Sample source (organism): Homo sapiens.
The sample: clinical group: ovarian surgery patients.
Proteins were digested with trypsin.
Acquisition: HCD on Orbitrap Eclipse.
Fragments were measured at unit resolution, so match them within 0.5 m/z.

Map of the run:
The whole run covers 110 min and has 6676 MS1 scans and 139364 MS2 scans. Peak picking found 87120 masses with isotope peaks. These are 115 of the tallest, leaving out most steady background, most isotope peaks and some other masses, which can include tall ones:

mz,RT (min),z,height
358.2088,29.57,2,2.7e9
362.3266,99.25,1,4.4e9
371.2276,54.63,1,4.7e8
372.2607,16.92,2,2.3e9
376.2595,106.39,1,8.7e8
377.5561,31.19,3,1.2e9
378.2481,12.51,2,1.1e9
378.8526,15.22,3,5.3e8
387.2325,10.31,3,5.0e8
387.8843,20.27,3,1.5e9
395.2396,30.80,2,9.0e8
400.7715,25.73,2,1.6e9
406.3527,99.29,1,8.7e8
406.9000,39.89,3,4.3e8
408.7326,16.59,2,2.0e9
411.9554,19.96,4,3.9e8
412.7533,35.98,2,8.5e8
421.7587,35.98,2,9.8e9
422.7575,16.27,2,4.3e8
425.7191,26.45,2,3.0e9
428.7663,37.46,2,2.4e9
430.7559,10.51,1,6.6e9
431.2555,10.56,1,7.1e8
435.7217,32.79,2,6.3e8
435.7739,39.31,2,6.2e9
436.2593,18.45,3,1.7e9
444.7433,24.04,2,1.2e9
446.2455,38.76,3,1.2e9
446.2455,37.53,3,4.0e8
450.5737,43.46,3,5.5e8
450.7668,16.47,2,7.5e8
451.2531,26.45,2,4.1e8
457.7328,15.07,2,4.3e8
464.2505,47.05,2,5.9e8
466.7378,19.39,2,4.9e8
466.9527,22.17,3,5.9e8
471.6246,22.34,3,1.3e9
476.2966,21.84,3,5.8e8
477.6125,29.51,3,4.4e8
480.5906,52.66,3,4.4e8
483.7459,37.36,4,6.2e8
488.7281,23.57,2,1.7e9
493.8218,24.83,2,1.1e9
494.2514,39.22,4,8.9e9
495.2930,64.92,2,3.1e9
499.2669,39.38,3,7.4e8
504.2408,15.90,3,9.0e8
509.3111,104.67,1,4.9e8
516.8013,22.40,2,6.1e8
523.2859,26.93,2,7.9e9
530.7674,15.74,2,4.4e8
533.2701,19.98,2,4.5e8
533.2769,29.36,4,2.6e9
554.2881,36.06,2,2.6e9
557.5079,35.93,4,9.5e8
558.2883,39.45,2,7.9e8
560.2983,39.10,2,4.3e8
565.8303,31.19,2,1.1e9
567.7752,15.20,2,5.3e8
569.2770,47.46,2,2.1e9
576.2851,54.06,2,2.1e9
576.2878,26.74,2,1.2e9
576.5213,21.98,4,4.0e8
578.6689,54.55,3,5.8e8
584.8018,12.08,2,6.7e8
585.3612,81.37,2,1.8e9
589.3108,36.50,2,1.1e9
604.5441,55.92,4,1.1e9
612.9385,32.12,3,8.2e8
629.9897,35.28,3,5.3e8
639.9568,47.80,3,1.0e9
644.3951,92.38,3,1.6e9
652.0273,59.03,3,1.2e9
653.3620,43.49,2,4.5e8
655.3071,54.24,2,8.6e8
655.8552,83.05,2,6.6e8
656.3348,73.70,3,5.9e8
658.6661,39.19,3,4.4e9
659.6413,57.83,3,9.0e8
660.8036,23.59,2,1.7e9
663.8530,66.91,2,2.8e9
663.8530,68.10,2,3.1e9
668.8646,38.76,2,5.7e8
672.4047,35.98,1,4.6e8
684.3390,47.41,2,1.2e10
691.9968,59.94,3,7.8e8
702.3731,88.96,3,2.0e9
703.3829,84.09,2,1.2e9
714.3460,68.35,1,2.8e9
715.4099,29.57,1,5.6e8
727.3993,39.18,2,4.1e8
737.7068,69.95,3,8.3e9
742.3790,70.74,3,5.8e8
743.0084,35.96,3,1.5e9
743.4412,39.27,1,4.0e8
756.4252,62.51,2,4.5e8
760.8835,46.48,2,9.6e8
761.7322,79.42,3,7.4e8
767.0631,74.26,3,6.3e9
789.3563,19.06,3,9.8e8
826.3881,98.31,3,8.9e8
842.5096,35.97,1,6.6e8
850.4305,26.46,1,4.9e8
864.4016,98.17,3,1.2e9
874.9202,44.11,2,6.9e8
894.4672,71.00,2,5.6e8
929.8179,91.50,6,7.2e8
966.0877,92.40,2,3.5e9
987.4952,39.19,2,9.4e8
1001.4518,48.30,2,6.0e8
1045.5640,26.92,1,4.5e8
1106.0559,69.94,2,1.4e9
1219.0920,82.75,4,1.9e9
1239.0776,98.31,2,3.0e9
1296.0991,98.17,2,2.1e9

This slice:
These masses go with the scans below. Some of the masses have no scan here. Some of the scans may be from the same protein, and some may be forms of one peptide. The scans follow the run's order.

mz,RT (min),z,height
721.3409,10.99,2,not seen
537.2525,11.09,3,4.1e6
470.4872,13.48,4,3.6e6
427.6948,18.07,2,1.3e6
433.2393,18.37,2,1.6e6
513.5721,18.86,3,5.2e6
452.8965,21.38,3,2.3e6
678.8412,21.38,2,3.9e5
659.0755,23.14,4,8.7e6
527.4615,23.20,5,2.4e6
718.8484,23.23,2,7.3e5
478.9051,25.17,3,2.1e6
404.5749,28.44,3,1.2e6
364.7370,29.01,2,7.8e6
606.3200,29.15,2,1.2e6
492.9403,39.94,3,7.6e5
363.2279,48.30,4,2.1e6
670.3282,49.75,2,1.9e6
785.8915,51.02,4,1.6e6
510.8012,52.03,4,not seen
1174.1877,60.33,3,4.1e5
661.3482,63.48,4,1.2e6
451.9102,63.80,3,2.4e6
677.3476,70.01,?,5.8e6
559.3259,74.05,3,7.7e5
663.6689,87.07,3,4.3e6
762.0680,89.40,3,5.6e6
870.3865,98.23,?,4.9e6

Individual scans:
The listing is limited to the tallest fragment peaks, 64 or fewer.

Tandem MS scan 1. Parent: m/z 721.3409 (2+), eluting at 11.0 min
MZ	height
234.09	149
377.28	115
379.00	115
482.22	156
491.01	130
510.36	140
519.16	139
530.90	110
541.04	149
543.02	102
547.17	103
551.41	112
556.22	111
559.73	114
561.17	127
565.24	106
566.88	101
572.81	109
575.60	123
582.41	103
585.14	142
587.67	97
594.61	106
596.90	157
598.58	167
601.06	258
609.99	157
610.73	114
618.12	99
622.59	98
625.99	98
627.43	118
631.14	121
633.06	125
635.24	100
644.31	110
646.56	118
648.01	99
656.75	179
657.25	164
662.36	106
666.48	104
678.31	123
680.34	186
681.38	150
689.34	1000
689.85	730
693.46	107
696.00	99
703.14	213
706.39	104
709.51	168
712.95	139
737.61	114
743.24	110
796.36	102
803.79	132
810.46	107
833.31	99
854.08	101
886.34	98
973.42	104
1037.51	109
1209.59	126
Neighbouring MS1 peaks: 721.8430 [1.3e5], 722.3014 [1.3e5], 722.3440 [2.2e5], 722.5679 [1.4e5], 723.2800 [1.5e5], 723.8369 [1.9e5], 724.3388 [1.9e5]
Fragment annotation:
234.09 y(2)
833.31 y(7)
1037.51 y(9)
601.06 y(10)(2+)
644.31 y(11)(2+)
678.31 b(7)-18
377.28 a(4)
Peptide call: GPSYGM[Oxidation]SREVQSK
Chance of being right: 99%
Competing matches: none found

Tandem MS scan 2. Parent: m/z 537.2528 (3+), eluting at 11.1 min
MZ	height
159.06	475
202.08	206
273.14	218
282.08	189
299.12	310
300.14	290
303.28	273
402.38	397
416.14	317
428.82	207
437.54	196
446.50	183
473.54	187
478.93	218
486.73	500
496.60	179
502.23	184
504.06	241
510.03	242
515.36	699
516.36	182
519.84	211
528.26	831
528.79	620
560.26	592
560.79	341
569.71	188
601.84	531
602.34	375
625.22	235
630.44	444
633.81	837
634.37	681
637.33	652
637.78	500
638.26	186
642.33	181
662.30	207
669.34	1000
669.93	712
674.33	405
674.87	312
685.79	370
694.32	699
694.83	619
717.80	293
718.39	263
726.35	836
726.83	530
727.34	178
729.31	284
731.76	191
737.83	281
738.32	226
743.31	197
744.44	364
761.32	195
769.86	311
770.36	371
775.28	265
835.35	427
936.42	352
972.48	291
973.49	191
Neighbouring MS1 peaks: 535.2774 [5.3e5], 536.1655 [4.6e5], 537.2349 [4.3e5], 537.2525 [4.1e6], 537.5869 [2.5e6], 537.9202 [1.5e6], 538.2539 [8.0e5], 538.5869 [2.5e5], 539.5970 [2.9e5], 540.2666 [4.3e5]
Fragment annotation:
303.28 y(2)
402.38 y(3)
515.36 y(4)
630.44 y(5)
744.44 y(6)
972.48 y(8)
486.73 y(8)(2+)
560.26 y(9)(2+)
633.81 y(10)(2+)
669.34 y(11)(2+)
726.35 y(12)(2+)
769.86 y(13)(2+)
159.06 b(2)
273.14 b(3)
516.36 y(4) 13C
973.49 y(8) 13C
Peptide call: ASNAM[Oxidation]M[Oxidation]NNNDLVRK
Chance of being right: 99%
Competing matches: none found

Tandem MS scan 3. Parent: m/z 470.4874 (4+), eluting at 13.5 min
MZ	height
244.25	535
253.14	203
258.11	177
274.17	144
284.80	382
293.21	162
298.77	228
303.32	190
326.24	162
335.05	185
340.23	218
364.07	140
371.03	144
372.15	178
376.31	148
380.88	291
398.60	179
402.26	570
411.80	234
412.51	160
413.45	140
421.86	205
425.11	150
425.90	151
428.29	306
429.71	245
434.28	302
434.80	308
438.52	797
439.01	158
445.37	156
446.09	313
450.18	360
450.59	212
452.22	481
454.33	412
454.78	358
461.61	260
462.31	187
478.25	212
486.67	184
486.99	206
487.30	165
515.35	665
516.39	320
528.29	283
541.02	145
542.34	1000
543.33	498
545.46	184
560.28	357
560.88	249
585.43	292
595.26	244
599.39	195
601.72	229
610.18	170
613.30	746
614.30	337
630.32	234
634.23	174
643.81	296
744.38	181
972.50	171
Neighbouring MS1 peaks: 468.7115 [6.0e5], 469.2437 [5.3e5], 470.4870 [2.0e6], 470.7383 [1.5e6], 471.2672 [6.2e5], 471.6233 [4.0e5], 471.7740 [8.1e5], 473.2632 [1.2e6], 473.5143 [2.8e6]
Against scan 2, this peptide measures about 269.18 Da heavier. The peaks in common include scan 2's y(2), y(3), y(4), y(5), y(6), y(8), y(8)(2+) and y(9)(2+). Moved by the same mass: scan 2's b(2) to 428.29 (b(4) here), b(3) to 542.34 (b(5) here).
Fragment annotation:
303.32 y(2)
402.26 y(3)
515.35 y(4)
630.32 y(5)
744.38 y(6)
429.71 y(7)(2+)
972.50 y(8)
486.99 y(8)(2+)
560.28 y(9)(2+)
428.29 b(4)
542.34 b(5)
613.30 b(6)
380.88 b(7)(2+)
454.33 b(8)(2+)
253.14 b(2)-17
445.37 b(8)-18(2+)
614.30 b(6) 13C
Peptide call: LRASNAM[Oxidation]M[Oxidation]NNNDLVRK
Chance of being right: 99%
Competing matches: none found

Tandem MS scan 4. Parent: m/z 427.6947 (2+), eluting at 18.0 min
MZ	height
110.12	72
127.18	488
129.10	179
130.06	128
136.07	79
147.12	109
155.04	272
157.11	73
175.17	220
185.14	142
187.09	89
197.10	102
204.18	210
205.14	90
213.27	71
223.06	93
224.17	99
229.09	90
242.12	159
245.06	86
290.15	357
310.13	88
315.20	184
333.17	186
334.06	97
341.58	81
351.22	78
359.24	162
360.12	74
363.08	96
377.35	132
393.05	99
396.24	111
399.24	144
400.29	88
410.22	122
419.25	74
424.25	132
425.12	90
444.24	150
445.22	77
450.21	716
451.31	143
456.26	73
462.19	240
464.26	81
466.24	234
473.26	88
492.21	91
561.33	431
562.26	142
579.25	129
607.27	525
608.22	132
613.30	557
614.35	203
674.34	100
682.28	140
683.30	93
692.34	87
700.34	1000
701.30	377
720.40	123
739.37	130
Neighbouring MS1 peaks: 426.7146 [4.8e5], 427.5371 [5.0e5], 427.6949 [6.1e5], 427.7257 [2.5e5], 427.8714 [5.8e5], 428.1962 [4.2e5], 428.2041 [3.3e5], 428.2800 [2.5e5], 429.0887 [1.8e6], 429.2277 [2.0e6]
Fragment annotation:
175.17 y(1)
393.05 y(3)
450.21 y(4)
613.30 y(5)
700.34 y(6)
399.24 y(7)(2+)
155.04 b(2)
242.12 b(3)
462.19 b(5)
157.11 y(1)-18
682.28 y(6)-18
224.17 b(3)-18
444.24 b(5)-18
127.18 a(2)
136.07 imm Y
451.31 y(4) 13C
614.35 y(5) 13C
701.30 y(6) 13C
Peptide call: GPSYGMSR
Chance of being right: 99%
Competing matches: none found

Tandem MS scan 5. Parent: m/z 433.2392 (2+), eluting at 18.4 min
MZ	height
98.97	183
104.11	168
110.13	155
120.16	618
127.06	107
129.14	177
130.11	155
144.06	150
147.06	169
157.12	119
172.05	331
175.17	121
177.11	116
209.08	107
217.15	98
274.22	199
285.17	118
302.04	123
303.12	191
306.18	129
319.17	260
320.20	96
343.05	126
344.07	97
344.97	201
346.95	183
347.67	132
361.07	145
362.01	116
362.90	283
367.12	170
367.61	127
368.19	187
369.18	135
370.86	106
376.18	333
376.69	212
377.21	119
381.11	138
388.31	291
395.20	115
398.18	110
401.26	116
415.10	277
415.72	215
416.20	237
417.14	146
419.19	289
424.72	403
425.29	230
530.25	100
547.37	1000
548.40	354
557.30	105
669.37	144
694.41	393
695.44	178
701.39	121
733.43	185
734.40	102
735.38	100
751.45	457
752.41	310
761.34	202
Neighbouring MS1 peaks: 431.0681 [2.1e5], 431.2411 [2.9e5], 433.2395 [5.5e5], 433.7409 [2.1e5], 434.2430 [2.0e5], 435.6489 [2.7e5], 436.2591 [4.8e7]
Fragment annotation:
147.06 y(1)
303.12 y(2)
547.37 y(4)
274.22 y(4)(2+)
694.41 y(5)
347.67 y(5)(2+)
751.45 y(6)
376.18 y(6)(2+)
172.05 b(2)
319.17 b(3)
129.14 y(1)-18
285.17 y(2)-18
302.04 b(3)-17
701.39 b(6)-18
144.06 a(2)
424.72 precursor-18(2+)
104.11 imm M
120.16 imm F
548.40 y(4) 13C
695.44 y(5) 13C
Peptide call: NGFLMRK
Chance of being right: 95%
Competing matches: none found

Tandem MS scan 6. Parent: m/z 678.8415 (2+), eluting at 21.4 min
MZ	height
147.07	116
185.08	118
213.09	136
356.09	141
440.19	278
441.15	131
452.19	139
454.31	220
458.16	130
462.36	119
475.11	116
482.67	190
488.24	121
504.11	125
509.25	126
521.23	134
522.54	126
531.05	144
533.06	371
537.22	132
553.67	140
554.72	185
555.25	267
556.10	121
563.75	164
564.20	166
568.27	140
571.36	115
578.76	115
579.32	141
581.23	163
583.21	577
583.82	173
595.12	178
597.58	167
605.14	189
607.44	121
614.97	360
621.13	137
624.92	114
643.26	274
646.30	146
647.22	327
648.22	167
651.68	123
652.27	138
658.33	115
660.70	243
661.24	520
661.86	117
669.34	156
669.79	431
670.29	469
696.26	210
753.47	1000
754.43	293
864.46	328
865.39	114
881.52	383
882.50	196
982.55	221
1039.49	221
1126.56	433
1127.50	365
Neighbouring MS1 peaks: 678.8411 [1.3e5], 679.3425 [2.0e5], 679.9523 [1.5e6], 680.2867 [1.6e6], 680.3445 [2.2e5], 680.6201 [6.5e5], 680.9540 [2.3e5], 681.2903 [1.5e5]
Fragment annotation:
147.07 y(1)
454.31 y(4)
583.21 y(5)
696.26 y(6)
753.47 y(7)
881.52 y(8)
982.55 y(9)
1039.49 y(10)
1126.56 y(11)
563.75 y(11)(2+)
661.24 b(7)
213.09 b(2)-18
458.16 b(5)-18
643.26 b(7)-18
670.29 precursor-18(2+)
754.43 y(7) 13C
882.50 y(8) 13C
1127.50 y(11) 13C
Peptide call: ETSGTQGIEGHLK
Chance of being right: 99%
Competing matches: none found

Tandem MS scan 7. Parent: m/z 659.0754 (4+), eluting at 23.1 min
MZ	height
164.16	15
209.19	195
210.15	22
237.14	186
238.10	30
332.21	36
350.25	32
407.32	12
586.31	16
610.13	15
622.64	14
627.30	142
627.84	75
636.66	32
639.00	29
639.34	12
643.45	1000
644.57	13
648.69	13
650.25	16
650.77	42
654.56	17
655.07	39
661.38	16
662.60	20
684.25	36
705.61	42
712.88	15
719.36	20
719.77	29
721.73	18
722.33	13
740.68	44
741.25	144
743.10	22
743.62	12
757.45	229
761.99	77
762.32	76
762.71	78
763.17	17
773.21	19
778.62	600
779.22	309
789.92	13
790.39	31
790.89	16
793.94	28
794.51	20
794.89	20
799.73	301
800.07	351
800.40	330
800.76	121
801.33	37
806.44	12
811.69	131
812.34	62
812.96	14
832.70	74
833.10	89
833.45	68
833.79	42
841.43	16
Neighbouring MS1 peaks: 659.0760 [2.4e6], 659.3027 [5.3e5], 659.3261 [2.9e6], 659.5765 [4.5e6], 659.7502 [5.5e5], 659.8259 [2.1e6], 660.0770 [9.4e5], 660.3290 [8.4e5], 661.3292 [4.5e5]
Fragment annotation:
684.25 y(13)(2+)
800.07 y(23)(3+)
833.10 y(24)(3+)
237.14 b(2)
350.25 b(3)
812.34 b(16)(2+)
332.21 b(3)-18
209.19 a(2)
Peptide call: HVIGLQM[Oxidation]GSNRGASQAGM[Oxidation]TGYGRPR
Chance of being right: 99%
Competing matches: none found

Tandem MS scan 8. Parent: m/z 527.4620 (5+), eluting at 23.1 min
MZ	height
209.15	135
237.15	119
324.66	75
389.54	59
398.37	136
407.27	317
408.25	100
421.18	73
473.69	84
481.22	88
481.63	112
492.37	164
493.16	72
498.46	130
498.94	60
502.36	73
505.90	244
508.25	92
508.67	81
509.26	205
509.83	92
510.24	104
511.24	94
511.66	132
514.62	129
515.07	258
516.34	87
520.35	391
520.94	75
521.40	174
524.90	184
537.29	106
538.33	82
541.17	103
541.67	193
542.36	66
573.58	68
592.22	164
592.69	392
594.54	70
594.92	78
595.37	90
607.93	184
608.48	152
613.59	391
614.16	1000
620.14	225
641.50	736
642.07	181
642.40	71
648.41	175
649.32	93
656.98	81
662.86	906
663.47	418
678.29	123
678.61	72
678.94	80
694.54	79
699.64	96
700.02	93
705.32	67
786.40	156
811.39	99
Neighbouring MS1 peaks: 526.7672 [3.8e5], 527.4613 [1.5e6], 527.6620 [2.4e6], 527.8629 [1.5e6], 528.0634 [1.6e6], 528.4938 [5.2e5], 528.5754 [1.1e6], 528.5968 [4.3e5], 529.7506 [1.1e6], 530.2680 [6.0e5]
Fragment annotation:
705.32 y(6)
505.90 y(9)(2+)
594.92 y(17)(3+)
237.15 b(2)
407.27 b(4)
520.35 b(5)
398.37 b(7)(2+)
502.36 b(5)-18
209.15 a(2)
648.41 y(5) or b(6)
662.86 y(19)(3+) or b(20)(3+)
408.25 b(4) 13C
Peptide call: HVIGLQM[Oxidation]GSNRGASQAGM[Oxidation]TGYGRPR
Chance of being right: 90%
Competing matches: none found

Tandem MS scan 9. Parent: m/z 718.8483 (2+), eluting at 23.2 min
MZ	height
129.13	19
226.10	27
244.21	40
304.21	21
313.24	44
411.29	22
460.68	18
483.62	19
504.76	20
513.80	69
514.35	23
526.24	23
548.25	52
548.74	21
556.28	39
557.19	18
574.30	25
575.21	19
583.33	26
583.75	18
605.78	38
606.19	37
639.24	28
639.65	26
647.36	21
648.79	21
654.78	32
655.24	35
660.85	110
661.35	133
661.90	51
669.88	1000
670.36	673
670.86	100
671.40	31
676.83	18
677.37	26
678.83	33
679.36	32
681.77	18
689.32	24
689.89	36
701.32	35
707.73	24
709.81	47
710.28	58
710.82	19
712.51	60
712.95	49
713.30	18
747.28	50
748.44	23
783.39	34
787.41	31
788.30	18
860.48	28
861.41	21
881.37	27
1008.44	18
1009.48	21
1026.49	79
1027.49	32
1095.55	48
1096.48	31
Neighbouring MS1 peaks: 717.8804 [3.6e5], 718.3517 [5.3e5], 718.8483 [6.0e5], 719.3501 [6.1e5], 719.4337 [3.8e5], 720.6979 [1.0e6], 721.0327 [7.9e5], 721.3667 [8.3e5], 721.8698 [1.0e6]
Fragment annotation:
244.21 y(2)
411.29 y(3)
526.24 y(4)
655.24 y(5)
881.37 y(7)
556.28 b(5)
226.10 y(2)-18
783.39 y(7)-98
1009.48 b(9)-17
1095.55 b(10)-98
548.25 b(10)-98(2+)
669.88 precursor-98(2+)
709.81 precursor-18(2+)
1096.48 b(10)-98 13C
Peptide call: RRAGDLLEDS[Phospho]PK
Chance of being right: 99%
Competing matches: none found

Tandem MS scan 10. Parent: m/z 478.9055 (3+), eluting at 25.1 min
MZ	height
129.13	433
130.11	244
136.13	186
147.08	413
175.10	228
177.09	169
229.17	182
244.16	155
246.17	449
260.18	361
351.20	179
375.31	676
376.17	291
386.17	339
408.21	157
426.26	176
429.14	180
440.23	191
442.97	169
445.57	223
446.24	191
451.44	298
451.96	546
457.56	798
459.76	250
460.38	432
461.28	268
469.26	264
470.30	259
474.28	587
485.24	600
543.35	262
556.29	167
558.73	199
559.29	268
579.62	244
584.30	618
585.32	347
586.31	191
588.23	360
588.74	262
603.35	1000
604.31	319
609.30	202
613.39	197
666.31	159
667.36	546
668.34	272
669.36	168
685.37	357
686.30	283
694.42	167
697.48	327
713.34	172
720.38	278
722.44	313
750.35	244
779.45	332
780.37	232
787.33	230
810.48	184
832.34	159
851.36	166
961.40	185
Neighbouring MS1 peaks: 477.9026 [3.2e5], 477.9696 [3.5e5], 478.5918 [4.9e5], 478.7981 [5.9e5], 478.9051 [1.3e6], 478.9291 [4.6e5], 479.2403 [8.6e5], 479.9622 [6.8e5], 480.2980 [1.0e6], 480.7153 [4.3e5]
Fragment annotation:
175.10 y(1)
246.17 y(2)
375.31 y(3)
474.28 y(4)
603.35 y(5)
750.35 y(6)
851.36 y(7)
426.26 y(7)(2+)
386.17 b(3)
485.24 b(4)
584.30 b(5)
685.37 b(6)
832.34 b(7)
961.40 b(8)
229.17 y(2)-17
556.29 a(5)
604.31 y(5) 13C
Peptide call: DNRVVTM[Oxidation]EVEAR
Chance of being right: 99%
Competing matches: none found

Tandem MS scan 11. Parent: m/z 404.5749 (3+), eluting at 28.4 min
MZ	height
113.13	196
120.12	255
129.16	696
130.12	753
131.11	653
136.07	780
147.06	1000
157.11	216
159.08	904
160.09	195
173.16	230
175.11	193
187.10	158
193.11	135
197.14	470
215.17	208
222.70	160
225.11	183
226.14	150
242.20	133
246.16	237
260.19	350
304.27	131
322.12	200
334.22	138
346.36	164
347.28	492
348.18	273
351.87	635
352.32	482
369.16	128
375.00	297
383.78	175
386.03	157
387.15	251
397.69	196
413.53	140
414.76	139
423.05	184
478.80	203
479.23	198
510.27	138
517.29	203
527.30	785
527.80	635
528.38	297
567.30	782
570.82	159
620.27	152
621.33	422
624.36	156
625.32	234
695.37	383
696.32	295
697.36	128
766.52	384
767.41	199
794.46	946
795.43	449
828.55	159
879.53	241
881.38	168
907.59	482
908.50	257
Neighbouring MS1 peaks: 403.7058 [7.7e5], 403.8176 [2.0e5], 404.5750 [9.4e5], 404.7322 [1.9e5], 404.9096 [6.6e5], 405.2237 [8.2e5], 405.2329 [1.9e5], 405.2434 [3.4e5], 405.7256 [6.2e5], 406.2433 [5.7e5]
Fragment annotation:
147.06 y(1)
260.19 y(2)
828.55 y(7)
478.80 y(8)(2+)
527.30 y(9)(2+)
352.32 y(9)(3+)
570.82 y(10)(2+)
159.08 b(2)
129.16 y(1)-18
242.20 y(2)-18
Peptide call: ASPQLREAVLK
Chance of being right: 99%
Competing matches: none found

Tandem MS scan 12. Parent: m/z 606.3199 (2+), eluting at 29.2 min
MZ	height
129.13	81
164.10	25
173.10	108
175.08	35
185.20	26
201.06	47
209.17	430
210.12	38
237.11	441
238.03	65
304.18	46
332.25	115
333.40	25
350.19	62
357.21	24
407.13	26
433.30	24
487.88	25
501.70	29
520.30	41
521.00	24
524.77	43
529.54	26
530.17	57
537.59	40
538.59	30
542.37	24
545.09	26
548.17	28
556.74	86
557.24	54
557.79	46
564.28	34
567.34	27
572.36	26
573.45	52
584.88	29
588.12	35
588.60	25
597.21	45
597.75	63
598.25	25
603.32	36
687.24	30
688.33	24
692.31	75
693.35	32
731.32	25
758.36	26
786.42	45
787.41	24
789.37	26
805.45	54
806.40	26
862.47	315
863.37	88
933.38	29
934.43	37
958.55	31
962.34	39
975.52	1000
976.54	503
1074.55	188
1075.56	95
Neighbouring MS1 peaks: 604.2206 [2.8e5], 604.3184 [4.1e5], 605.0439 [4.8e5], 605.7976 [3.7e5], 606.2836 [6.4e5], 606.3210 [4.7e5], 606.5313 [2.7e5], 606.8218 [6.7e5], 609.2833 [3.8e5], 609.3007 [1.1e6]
Fragment annotation:
175.08 y(1)
433.30 y(4)
564.28 y(5)
692.31 y(6)
805.45 y(7)
862.47 y(8)
975.52 y(9)
1074.55 y(10)
237.11 b(2)
350.19 b(3)
520.30 b(5)
958.55 y(9)-17
332.25 b(3)-18
209.17 a(2)
693.35 y(6) 13C
806.40 y(7) 13C
863.37 y(8) 13C
976.54 y(9) 13C
1075.56 y(10) 13C
Peptide call: HVIGLQMGSNR
Chance of being right: 99%
Competing matches: none found

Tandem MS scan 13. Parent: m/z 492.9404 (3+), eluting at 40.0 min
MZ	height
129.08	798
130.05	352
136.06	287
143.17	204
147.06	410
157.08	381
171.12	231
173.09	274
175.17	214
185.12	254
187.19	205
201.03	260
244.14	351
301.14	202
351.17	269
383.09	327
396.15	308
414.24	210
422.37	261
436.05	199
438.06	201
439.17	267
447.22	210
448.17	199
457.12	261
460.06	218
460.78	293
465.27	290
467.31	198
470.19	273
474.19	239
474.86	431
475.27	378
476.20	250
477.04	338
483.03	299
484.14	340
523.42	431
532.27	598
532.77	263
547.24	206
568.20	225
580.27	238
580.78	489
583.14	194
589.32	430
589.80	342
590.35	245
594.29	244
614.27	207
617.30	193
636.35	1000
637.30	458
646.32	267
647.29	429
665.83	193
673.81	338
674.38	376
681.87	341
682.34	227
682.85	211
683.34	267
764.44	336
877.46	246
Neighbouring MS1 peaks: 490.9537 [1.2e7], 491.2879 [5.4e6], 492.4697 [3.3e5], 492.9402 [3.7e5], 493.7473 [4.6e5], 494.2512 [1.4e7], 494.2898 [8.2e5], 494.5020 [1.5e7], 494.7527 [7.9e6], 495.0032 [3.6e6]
Fragment annotation:
147.06 y(1)
438.06 y(3)
636.35 y(5)
764.44 y(6)
383.09 y(6)(2+)
877.46 y(7)
439.17 y(7)(2+)
532.27 y(9)(2+)
589.32 y(10)(2+)
646.32 y(11)(2+)
674.38 y(12)(2+)
187.19 b(2)
414.24 b(4)
470.19 b(9)(2+)
129.08 y(1)-18
396.15 b(4)-18
460.78 b(9)-18(2+)
136.06 imm Y
637.30 y(5) 13C
Peptide call: EGLNSVIKPTQYK
Chance of being right: 99%
Competing matches: none found

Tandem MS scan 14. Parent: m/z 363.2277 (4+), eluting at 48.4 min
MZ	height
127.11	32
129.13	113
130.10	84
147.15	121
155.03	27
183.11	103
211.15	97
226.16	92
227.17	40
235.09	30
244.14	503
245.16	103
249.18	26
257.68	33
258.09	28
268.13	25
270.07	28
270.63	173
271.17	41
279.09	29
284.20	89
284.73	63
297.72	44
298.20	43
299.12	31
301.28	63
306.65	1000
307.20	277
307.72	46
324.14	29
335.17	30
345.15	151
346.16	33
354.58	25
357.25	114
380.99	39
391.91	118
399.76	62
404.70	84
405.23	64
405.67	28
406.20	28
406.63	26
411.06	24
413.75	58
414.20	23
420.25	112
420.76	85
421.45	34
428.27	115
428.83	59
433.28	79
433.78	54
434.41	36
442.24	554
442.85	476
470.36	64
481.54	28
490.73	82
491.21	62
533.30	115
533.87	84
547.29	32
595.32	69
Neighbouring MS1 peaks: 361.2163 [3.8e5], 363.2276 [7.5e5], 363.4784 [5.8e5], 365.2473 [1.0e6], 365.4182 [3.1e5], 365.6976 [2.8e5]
Fragment annotation:
147.15 y(1)
244.14 y(2)
357.25 y(3)
470.36 y(4)
284.20 y(5)(2+)
420.25 y(8)(2+)
306.65 b(5)(2+)
442.24 b(8)(2+)
490.73 b(9)(2+)
226.16 y(2)-18
404.70 b(7)-18(2+)
129.13 a(1) or y(1)-18
Peptide call: RRLADLTGPIIPK
Chance of being right: 99%
Competing matches: none found

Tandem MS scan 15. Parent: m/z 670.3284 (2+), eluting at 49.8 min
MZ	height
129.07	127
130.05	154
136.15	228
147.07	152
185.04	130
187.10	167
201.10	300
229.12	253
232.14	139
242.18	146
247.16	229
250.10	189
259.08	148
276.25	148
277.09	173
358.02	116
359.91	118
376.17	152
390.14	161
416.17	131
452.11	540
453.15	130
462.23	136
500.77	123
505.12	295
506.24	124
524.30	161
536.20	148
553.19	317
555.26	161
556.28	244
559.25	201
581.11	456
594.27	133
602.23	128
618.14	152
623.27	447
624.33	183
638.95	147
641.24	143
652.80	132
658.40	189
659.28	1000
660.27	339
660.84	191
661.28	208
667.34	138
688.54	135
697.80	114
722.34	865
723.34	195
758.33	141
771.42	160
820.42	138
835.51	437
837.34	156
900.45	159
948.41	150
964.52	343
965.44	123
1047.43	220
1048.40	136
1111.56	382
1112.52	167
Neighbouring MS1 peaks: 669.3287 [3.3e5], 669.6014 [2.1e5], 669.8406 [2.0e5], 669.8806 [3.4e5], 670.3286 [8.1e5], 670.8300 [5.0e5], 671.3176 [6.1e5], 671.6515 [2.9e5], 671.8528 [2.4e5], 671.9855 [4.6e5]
Fragment annotation:
147.07 y(1)
276.25 y(2)
536.20 y(4)
623.27 y(5)
722.34 y(6)
835.51 y(7)
964.52 y(8)
1111.56 y(9)
556.28 y(9)(2+)
229.12 b(2)
376.17 b(3)
505.12 b(4)
618.14 b(5)
129.07 y(1)-18
130.05 y(1)-17
201.10 a(2)
506.24 b(4) 13C
624.33 y(5) 13C
723.34 y(6) 13C
965.44 y(8) 13C
1112.52 y(9) 13C
Peptide call: VEM[Oxidation]EIVSM[Oxidation]LEK
Chance of being right: 99%
Competing matches: none found

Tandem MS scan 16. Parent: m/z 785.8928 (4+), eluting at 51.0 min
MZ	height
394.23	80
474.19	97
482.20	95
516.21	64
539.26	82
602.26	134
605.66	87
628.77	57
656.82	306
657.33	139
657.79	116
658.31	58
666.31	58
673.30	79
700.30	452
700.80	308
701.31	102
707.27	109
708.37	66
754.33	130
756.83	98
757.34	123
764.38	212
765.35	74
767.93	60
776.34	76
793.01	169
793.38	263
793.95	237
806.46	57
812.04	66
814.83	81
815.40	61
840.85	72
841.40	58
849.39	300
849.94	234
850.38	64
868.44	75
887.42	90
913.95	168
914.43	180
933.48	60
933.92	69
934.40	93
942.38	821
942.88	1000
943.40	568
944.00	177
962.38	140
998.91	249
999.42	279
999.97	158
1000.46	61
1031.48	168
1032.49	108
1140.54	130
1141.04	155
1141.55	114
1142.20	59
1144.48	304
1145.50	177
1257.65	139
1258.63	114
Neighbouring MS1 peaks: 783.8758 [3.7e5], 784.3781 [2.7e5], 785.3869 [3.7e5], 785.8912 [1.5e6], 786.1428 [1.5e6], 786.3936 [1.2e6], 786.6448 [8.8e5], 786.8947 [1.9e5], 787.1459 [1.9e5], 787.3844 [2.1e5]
Fragment annotation:
474.19 y(4)
602.26 y(6)
673.30 y(7)
656.82 y(15)(2+)
700.30 y(16)(2+)
756.83 y(17)(2+)
849.39 y(19)(2+)
914.43 y(20)(2+)
942.88 y(21)(2+)
1141.04 y(25)(2+)
793.38 y(26)(3+)
868.44 y(29)(3+)
887.42 y(30)(3+)
962.38 y(33)(3+)
482.20 b(6)
539.26 b(7)
707.27 b(9)
764.38 b(10)
1031.48 b(13)
1144.48 b(14)
1257.65 b(15)
814.83 b(19)(2+)
841.40 y(10)-17
776.34 y(18)-18(2+)
933.48 y(21)-18(2+)
394.23 b(5)-17
765.35 b(10) 13C
1032.49 b(13) 13C
1145.50 b(14) 13C
1258.63 b(15) 13C
Peptide call: GAQGPAGPAGPP[Oxidation]GLIGEQGISGPRGSGGAAGAP[Oxidation]GER
Chance of being right: 70%
Competing matches: none found

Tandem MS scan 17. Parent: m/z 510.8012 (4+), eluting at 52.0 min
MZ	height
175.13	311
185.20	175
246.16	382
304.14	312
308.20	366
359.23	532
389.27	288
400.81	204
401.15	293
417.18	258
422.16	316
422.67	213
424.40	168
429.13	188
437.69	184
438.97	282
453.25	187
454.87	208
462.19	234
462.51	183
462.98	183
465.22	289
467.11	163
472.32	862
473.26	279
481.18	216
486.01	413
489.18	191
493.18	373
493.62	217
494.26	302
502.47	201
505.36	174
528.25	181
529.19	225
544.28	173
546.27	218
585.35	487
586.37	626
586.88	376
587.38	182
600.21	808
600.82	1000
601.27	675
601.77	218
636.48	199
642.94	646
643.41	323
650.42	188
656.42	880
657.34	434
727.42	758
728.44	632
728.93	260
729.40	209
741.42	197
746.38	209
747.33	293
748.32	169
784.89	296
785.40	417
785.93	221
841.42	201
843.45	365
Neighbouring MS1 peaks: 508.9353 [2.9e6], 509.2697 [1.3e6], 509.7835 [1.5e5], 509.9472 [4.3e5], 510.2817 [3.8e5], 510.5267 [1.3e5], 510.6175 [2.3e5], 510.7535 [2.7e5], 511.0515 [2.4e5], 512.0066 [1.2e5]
Fragment annotation:
175.13 y(1)
246.16 y(2)
359.23 y(3)
472.32 y(4)
585.35 y(5)
656.42 y(6)
727.42 y(7)
586.37 y(11)(2+)
650.42 y(12)(2+)
642.94 y(18)(3+)
741.42 b(8)
600.82 b(12)(2+)
486.01 b(15)(3+)
785.40 b(16)(2+)
841.42 b(17)(2+) or a(9)
473.26 y(4) 13C
Peptide call: GGQGRGVEKPPHLAALILAR
Chance of being right: 99%
Competing matches: none found

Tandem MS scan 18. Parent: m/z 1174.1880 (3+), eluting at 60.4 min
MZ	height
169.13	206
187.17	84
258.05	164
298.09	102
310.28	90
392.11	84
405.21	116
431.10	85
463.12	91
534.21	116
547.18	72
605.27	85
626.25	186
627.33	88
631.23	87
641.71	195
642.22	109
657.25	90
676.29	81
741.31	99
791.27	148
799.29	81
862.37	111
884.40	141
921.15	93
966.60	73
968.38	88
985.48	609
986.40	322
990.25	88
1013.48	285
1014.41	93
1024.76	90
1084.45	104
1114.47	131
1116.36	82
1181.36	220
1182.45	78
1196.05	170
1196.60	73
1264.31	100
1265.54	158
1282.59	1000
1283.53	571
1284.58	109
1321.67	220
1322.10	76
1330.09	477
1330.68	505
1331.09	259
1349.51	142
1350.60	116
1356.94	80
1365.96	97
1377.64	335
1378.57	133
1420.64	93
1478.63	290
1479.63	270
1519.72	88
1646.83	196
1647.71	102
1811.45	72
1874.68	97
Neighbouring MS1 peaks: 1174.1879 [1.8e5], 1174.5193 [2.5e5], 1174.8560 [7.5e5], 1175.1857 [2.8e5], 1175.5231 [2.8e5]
Fragment annotation:
310.28 y(2)
626.25 y(5)
741.31 y(6)
985.48 y(8)
1114.47 y(9)
1282.59 y(11)
641.71 y(11)(2+)
1478.63 y(13)
1646.83 y(15)
1196.05 y(22)(2+)
1330.09 y(25)(2+)
1365.96 y(26)(2+)
187.17 b(2)
258.05 b(3)
405.21 b(4)
534.21 b(5)
791.27 b(8)
862.37 b(9)
1874.68 b(19)
968.38 y(8)-17
1265.54 y(11)-17
1322.10 y(25)-17(2+)
169.13 b(2)-18
631.23 b(6)-18
627.33 y(5) 13C
1283.53 y(11) 13C
1479.63 y(13) 13C
1647.71 y(15) 13C
Peptide call: GEAM[Oxidation]EDAAAPGDDRGGTQEPAPVPAEPFDNTTYK
Chance of being right: 90%
Competing matches: none found

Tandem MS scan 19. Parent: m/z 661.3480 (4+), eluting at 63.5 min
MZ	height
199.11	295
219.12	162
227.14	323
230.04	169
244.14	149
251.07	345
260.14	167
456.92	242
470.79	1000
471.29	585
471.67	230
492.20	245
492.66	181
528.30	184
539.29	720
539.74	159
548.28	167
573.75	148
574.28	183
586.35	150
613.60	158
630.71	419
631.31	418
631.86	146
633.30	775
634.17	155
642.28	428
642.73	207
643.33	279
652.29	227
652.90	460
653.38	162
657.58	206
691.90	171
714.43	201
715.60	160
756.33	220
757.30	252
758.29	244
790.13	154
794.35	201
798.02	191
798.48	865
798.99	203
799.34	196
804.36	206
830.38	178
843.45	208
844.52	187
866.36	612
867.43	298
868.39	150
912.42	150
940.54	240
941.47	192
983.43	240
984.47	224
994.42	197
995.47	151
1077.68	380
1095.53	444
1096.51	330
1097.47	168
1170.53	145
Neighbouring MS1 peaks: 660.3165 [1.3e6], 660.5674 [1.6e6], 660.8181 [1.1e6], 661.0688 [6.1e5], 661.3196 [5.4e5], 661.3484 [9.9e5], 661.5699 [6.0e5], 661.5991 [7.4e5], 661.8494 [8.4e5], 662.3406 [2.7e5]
Fragment annotation:
260.14 y(2)
714.43 y(6)
843.45 y(7)
940.54 y(8)
470.79 y(8)(2+)
528.30 y(9)(2+)
1170.53 y(10)
642.28 y(11)(2+)
691.90 y(12)(2+)
830.38 y(14)(2+)
866.36 y(15)(2+)
798.48 y(21)(3+)
251.07 b(2)
912.42 b(8)
456.92 b(8)(2+)
983.43 b(9)
492.20 b(9)(2+)
573.75 b(10)(2+)
630.71 b(11)(2+)
794.35 b(14)(2+)
Peptide call: LHGVRDYAAYNVLDDPELRQGIK
Chance of being right: 99%
Competing matches: none found

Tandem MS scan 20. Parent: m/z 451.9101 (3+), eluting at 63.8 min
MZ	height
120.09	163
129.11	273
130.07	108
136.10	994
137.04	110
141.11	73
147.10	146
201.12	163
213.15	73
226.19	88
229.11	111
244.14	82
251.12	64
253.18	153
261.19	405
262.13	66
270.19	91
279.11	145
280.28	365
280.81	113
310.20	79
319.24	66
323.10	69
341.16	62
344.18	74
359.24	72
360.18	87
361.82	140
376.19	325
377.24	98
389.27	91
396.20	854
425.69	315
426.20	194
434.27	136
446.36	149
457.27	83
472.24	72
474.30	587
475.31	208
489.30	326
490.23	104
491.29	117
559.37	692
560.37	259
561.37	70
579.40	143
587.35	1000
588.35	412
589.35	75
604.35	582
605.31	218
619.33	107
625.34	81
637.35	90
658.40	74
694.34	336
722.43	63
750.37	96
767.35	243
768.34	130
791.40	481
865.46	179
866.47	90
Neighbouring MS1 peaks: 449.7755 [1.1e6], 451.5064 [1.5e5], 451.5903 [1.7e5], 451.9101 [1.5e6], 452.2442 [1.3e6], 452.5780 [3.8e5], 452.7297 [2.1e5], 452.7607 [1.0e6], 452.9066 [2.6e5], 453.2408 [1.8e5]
Fragment annotation:
147.10 y(1)
261.19 y(2)
376.19 y(3)
489.30 y(4)
767.35 y(6)
270.19 b(2)
474.30 b(4)
587.35 b(5)
865.46 b(7)
129.11 y(1)-18
244.14 y(2)-17
359.24 y(3)-17
472.24 y(4)-17
253.18 b(2)-17
457.27 b(4)-17
389.27 a(3)
604.35 y(5) or b(10)(2+)
750.37 b(6) or y(6)-17
120.09 imm F
136.10 imm Y
377.24 y(3) 13C
475.31 b(4) 13C
490.23 y(4) 13C
588.35 b(5) 13C
768.34 y(6) 13C
866.47 b(7) 13C
Peptide call: LRFGIYDIDNK
Chance of being right: 99%
Competing matches: none found

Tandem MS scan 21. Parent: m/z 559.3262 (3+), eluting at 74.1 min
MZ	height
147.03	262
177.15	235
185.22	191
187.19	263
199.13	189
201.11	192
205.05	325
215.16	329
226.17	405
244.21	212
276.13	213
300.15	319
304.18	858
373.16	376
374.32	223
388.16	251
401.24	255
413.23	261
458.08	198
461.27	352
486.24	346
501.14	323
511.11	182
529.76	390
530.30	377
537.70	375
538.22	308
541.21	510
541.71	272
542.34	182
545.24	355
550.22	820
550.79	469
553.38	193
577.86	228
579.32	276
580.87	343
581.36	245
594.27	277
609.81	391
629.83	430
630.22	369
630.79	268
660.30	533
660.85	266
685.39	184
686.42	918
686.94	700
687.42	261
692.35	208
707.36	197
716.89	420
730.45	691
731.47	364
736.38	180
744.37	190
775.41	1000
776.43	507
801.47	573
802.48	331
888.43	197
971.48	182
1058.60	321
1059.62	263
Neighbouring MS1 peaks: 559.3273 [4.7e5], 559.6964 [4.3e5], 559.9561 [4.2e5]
Fragment annotation:
147.03 y(1)
461.27 y(4)
730.45 y(7)
801.47 y(8)
401.24 y(8)(2+)
971.48 y(10)
486.24 y(10)(2+)
1058.60 y(11)
529.76 y(11)(2+)
579.32 y(12)(2+)
629.83 y(13)(2+)
686.42 y(14)(2+)
736.38 y(15)(2+)
205.05 b(2)
304.18 b(3)
177.15 a(2)
276.13 a(3)
458.08 y(9)(2+) or y(14)(3+)
553.38 precursor-18(3+)
731.47 y(7) 13C
802.48 y(8) 13C
1059.62 y(11) 13C
Peptide call: M[Oxidation]GVITVSGLAGLVSARK as its M+1 isotope
Chance of being right: 99%
Competing matches: none found

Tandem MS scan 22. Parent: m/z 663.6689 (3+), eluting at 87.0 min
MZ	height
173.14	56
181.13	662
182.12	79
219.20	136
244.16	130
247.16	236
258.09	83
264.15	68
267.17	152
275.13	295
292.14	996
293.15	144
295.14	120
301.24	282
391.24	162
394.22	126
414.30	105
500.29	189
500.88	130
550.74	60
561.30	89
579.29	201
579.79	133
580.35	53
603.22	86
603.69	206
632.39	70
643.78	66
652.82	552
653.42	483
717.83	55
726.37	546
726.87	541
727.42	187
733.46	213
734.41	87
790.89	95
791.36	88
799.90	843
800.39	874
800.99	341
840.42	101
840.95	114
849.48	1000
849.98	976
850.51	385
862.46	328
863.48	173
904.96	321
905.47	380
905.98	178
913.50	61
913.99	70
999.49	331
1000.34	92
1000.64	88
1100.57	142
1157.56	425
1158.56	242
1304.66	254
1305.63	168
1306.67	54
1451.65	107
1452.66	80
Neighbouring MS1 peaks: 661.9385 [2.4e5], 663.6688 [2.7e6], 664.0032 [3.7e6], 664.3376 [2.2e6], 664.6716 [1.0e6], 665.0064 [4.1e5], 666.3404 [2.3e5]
Fragment annotation:
244.16 y(2)
301.24 y(3)
414.30 y(4)
561.30 y(5)
632.39 y(6)
733.46 y(7)
862.46 y(8)
999.49 y(9)
500.29 y(9)(2+)
1100.57 y(10)
550.74 y(10)(2+)
1157.56 y(11)
579.29 y(11)(2+)
1304.66 y(12)
652.82 y(12)(2+)
1451.65 y(13)
726.37 y(13)(2+)
800.39 y(14)(2+)
849.48 y(15)(2+)
292.14 b(2)
391.24 b(3)
643.78 y(12)-18(2+)
790.89 y(14)-18(2+)
840.42 y(15)-18(2+)
275.13 b(2)-17
264.15 a(2)
734.41 y(7) 13C
863.48 y(8) 13C
1000.34 y(9) 13C
1158.56 y(11) 13C
1305.63 y(12) 13C
1452.66 y(13) 13C
Peptide call: YQVFFFGTHETAFLGPK
Chance of being right: 99%
Competing matches: none found

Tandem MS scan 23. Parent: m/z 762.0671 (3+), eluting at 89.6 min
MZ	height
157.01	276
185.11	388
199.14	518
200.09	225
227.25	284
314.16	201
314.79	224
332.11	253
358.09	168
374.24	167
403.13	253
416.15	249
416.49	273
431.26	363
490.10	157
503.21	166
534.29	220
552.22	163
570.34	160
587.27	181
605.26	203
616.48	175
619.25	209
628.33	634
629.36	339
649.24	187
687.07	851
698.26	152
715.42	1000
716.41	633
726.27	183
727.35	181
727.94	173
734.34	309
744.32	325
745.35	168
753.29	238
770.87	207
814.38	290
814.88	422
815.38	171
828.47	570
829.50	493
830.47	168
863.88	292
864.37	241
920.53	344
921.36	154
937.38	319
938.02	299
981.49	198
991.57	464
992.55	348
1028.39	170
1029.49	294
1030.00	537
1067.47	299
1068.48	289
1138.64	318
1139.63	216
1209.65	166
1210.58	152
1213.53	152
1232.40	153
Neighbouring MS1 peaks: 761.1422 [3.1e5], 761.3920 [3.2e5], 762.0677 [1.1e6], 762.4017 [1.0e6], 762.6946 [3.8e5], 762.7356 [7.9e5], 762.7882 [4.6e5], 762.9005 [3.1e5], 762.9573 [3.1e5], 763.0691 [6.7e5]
Fragment annotation:
628.33 y(5)
314.79 y(5)(2+)
715.42 y(6)
828.47 y(7)
991.57 y(8)
1138.64 y(9)
1209.65 y(10)
605.26 y(10)(2+)
770.87 y(13)(2+)
814.88 y(14)(2+)
863.88 y(15)(2+)
937.38 y(16)(2+)
981.49 y(17)(2+)
1030.00 y(18)(2+)
687.07 y(18)(3+)
227.25 b(2)
744.32 b(7)
199.14 a(2)
416.15 y(3) or b(8)(2+)
629.36 y(5) 13C
745.35 b(7) 13C
992.55 y(8) 13C
1139.63 y(9) 13C
1210.58 y(10) 13C
Peptide call: LLPSFVSSEN[Deamidated]AFYLSPDIRK
Chance of being right: 90%
Competing matches: none found

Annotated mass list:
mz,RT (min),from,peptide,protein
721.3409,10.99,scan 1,GPSYGM[Oxidation]SREVQSK,TAGLN
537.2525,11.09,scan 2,ASNAM[Oxidation]M[Oxidation]NNNDLVRK,TMOD1
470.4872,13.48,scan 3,LRASNAM[Oxidation]M[Oxidation]NNNDLVRK,TMOD1
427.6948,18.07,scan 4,GPSYGMSR,TAGLN
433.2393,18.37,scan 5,NGFLMRK,COL6A3
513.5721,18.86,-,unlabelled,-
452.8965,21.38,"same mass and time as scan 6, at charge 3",ETSGTQGIEGHLK,NDUFV3
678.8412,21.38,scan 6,ETSGTQGIEGHLK,NDUFV3
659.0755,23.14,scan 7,HVIGLQM[Oxidation]GSNRGASQAGM[Oxidation]TGYGRPR,TAGLN
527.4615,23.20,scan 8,HVIGLQM[Oxidation]GSNRGASQAGM[Oxidation]TGYGRPR,TAGLN
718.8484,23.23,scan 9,RRAGDLLEDS[Phospho]PK,HDGF
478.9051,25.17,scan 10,DNRVVTM[Oxidation]EVEAR,CPNE1
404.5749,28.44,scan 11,ASPQLREAVLK,COL6A3
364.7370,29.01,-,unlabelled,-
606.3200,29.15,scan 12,HVIGLQMGSNR,TAGLN
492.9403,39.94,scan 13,EGLNSVIKPTQYK,TMOD1
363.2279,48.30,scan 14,RRLADLTGPIIPK,TMOD1
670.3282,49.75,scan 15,VEM[Oxidation]EIVSM[Oxidation]LEK,TMOD1
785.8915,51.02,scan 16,GAQGPAGPAGPP[Oxidation]GLIGEQGISGPRGSGGAAGAP[Oxidation]GER (uncertain),"COL6A3, if the peptide is right"
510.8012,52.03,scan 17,GGQGRGVEKPPHLAALILAR,CMAS
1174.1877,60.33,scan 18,GEAM[Oxidation]EDAAAPGDDRGGTQEPAPVPAEPFDNTTYK,NDUFV3
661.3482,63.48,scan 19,LHGVRDYAAYNVLDDPELRQGIK,GLRX5
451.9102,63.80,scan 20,LRFGIYDIDNK,CPNE1
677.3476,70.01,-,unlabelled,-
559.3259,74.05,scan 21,M[Oxidation]GVITVSGLAGLVSARK as its M+1 isotope,APOOL
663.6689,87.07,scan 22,YQVFFFGTHETAFLGPK,HDGF
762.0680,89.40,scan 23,LLPSFVSSEN[Deamidated]AFYLSPDIRK,COL6A3
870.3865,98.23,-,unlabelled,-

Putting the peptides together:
- Scans 1, 4, 7, 8 and 12: 4 peptides of Transgelin (TAGLN, Q01995). These scans cover residues 5-17 and 173-197 of its 201 residues.
- Scans 2, 3, 13, 14 and 15: 5 peptides of Tropomodulin-1 (TMOD1, P28289). These scans cover residues 159-171, 298-308 and 326-354 of its 359 residues.
- Scans 5, 11 and 23: 3 peptides of Collagen alpha-3(VI) chain (COL6A3, P12111). These scans cover residues 2504-2510, 2522-2532 and 2815-2834 of its 3177 residues. Scan 16 may belong here too.
- Scans 6 and 18: 2 peptides of Isoform 2 of NADH dehydrogenase [ubiquinone] flavoprotein 3, mitochondrial (NDUFV3, P56181-2). These scans cover residues 353-365 and 404-437 of its 473 residues.
- Scans 9 and 22: 2 peptides of Hepatoma-derived growth factor (HDGF, P51858). These scans cover residues 45-61 and 156-167 of its 240 residues.
- Scans 10 and 20: 2 peptides of Copine-1 (CPNE1, Q99829). These scans cover residues 74-84 and 136-147 of its 537 residues.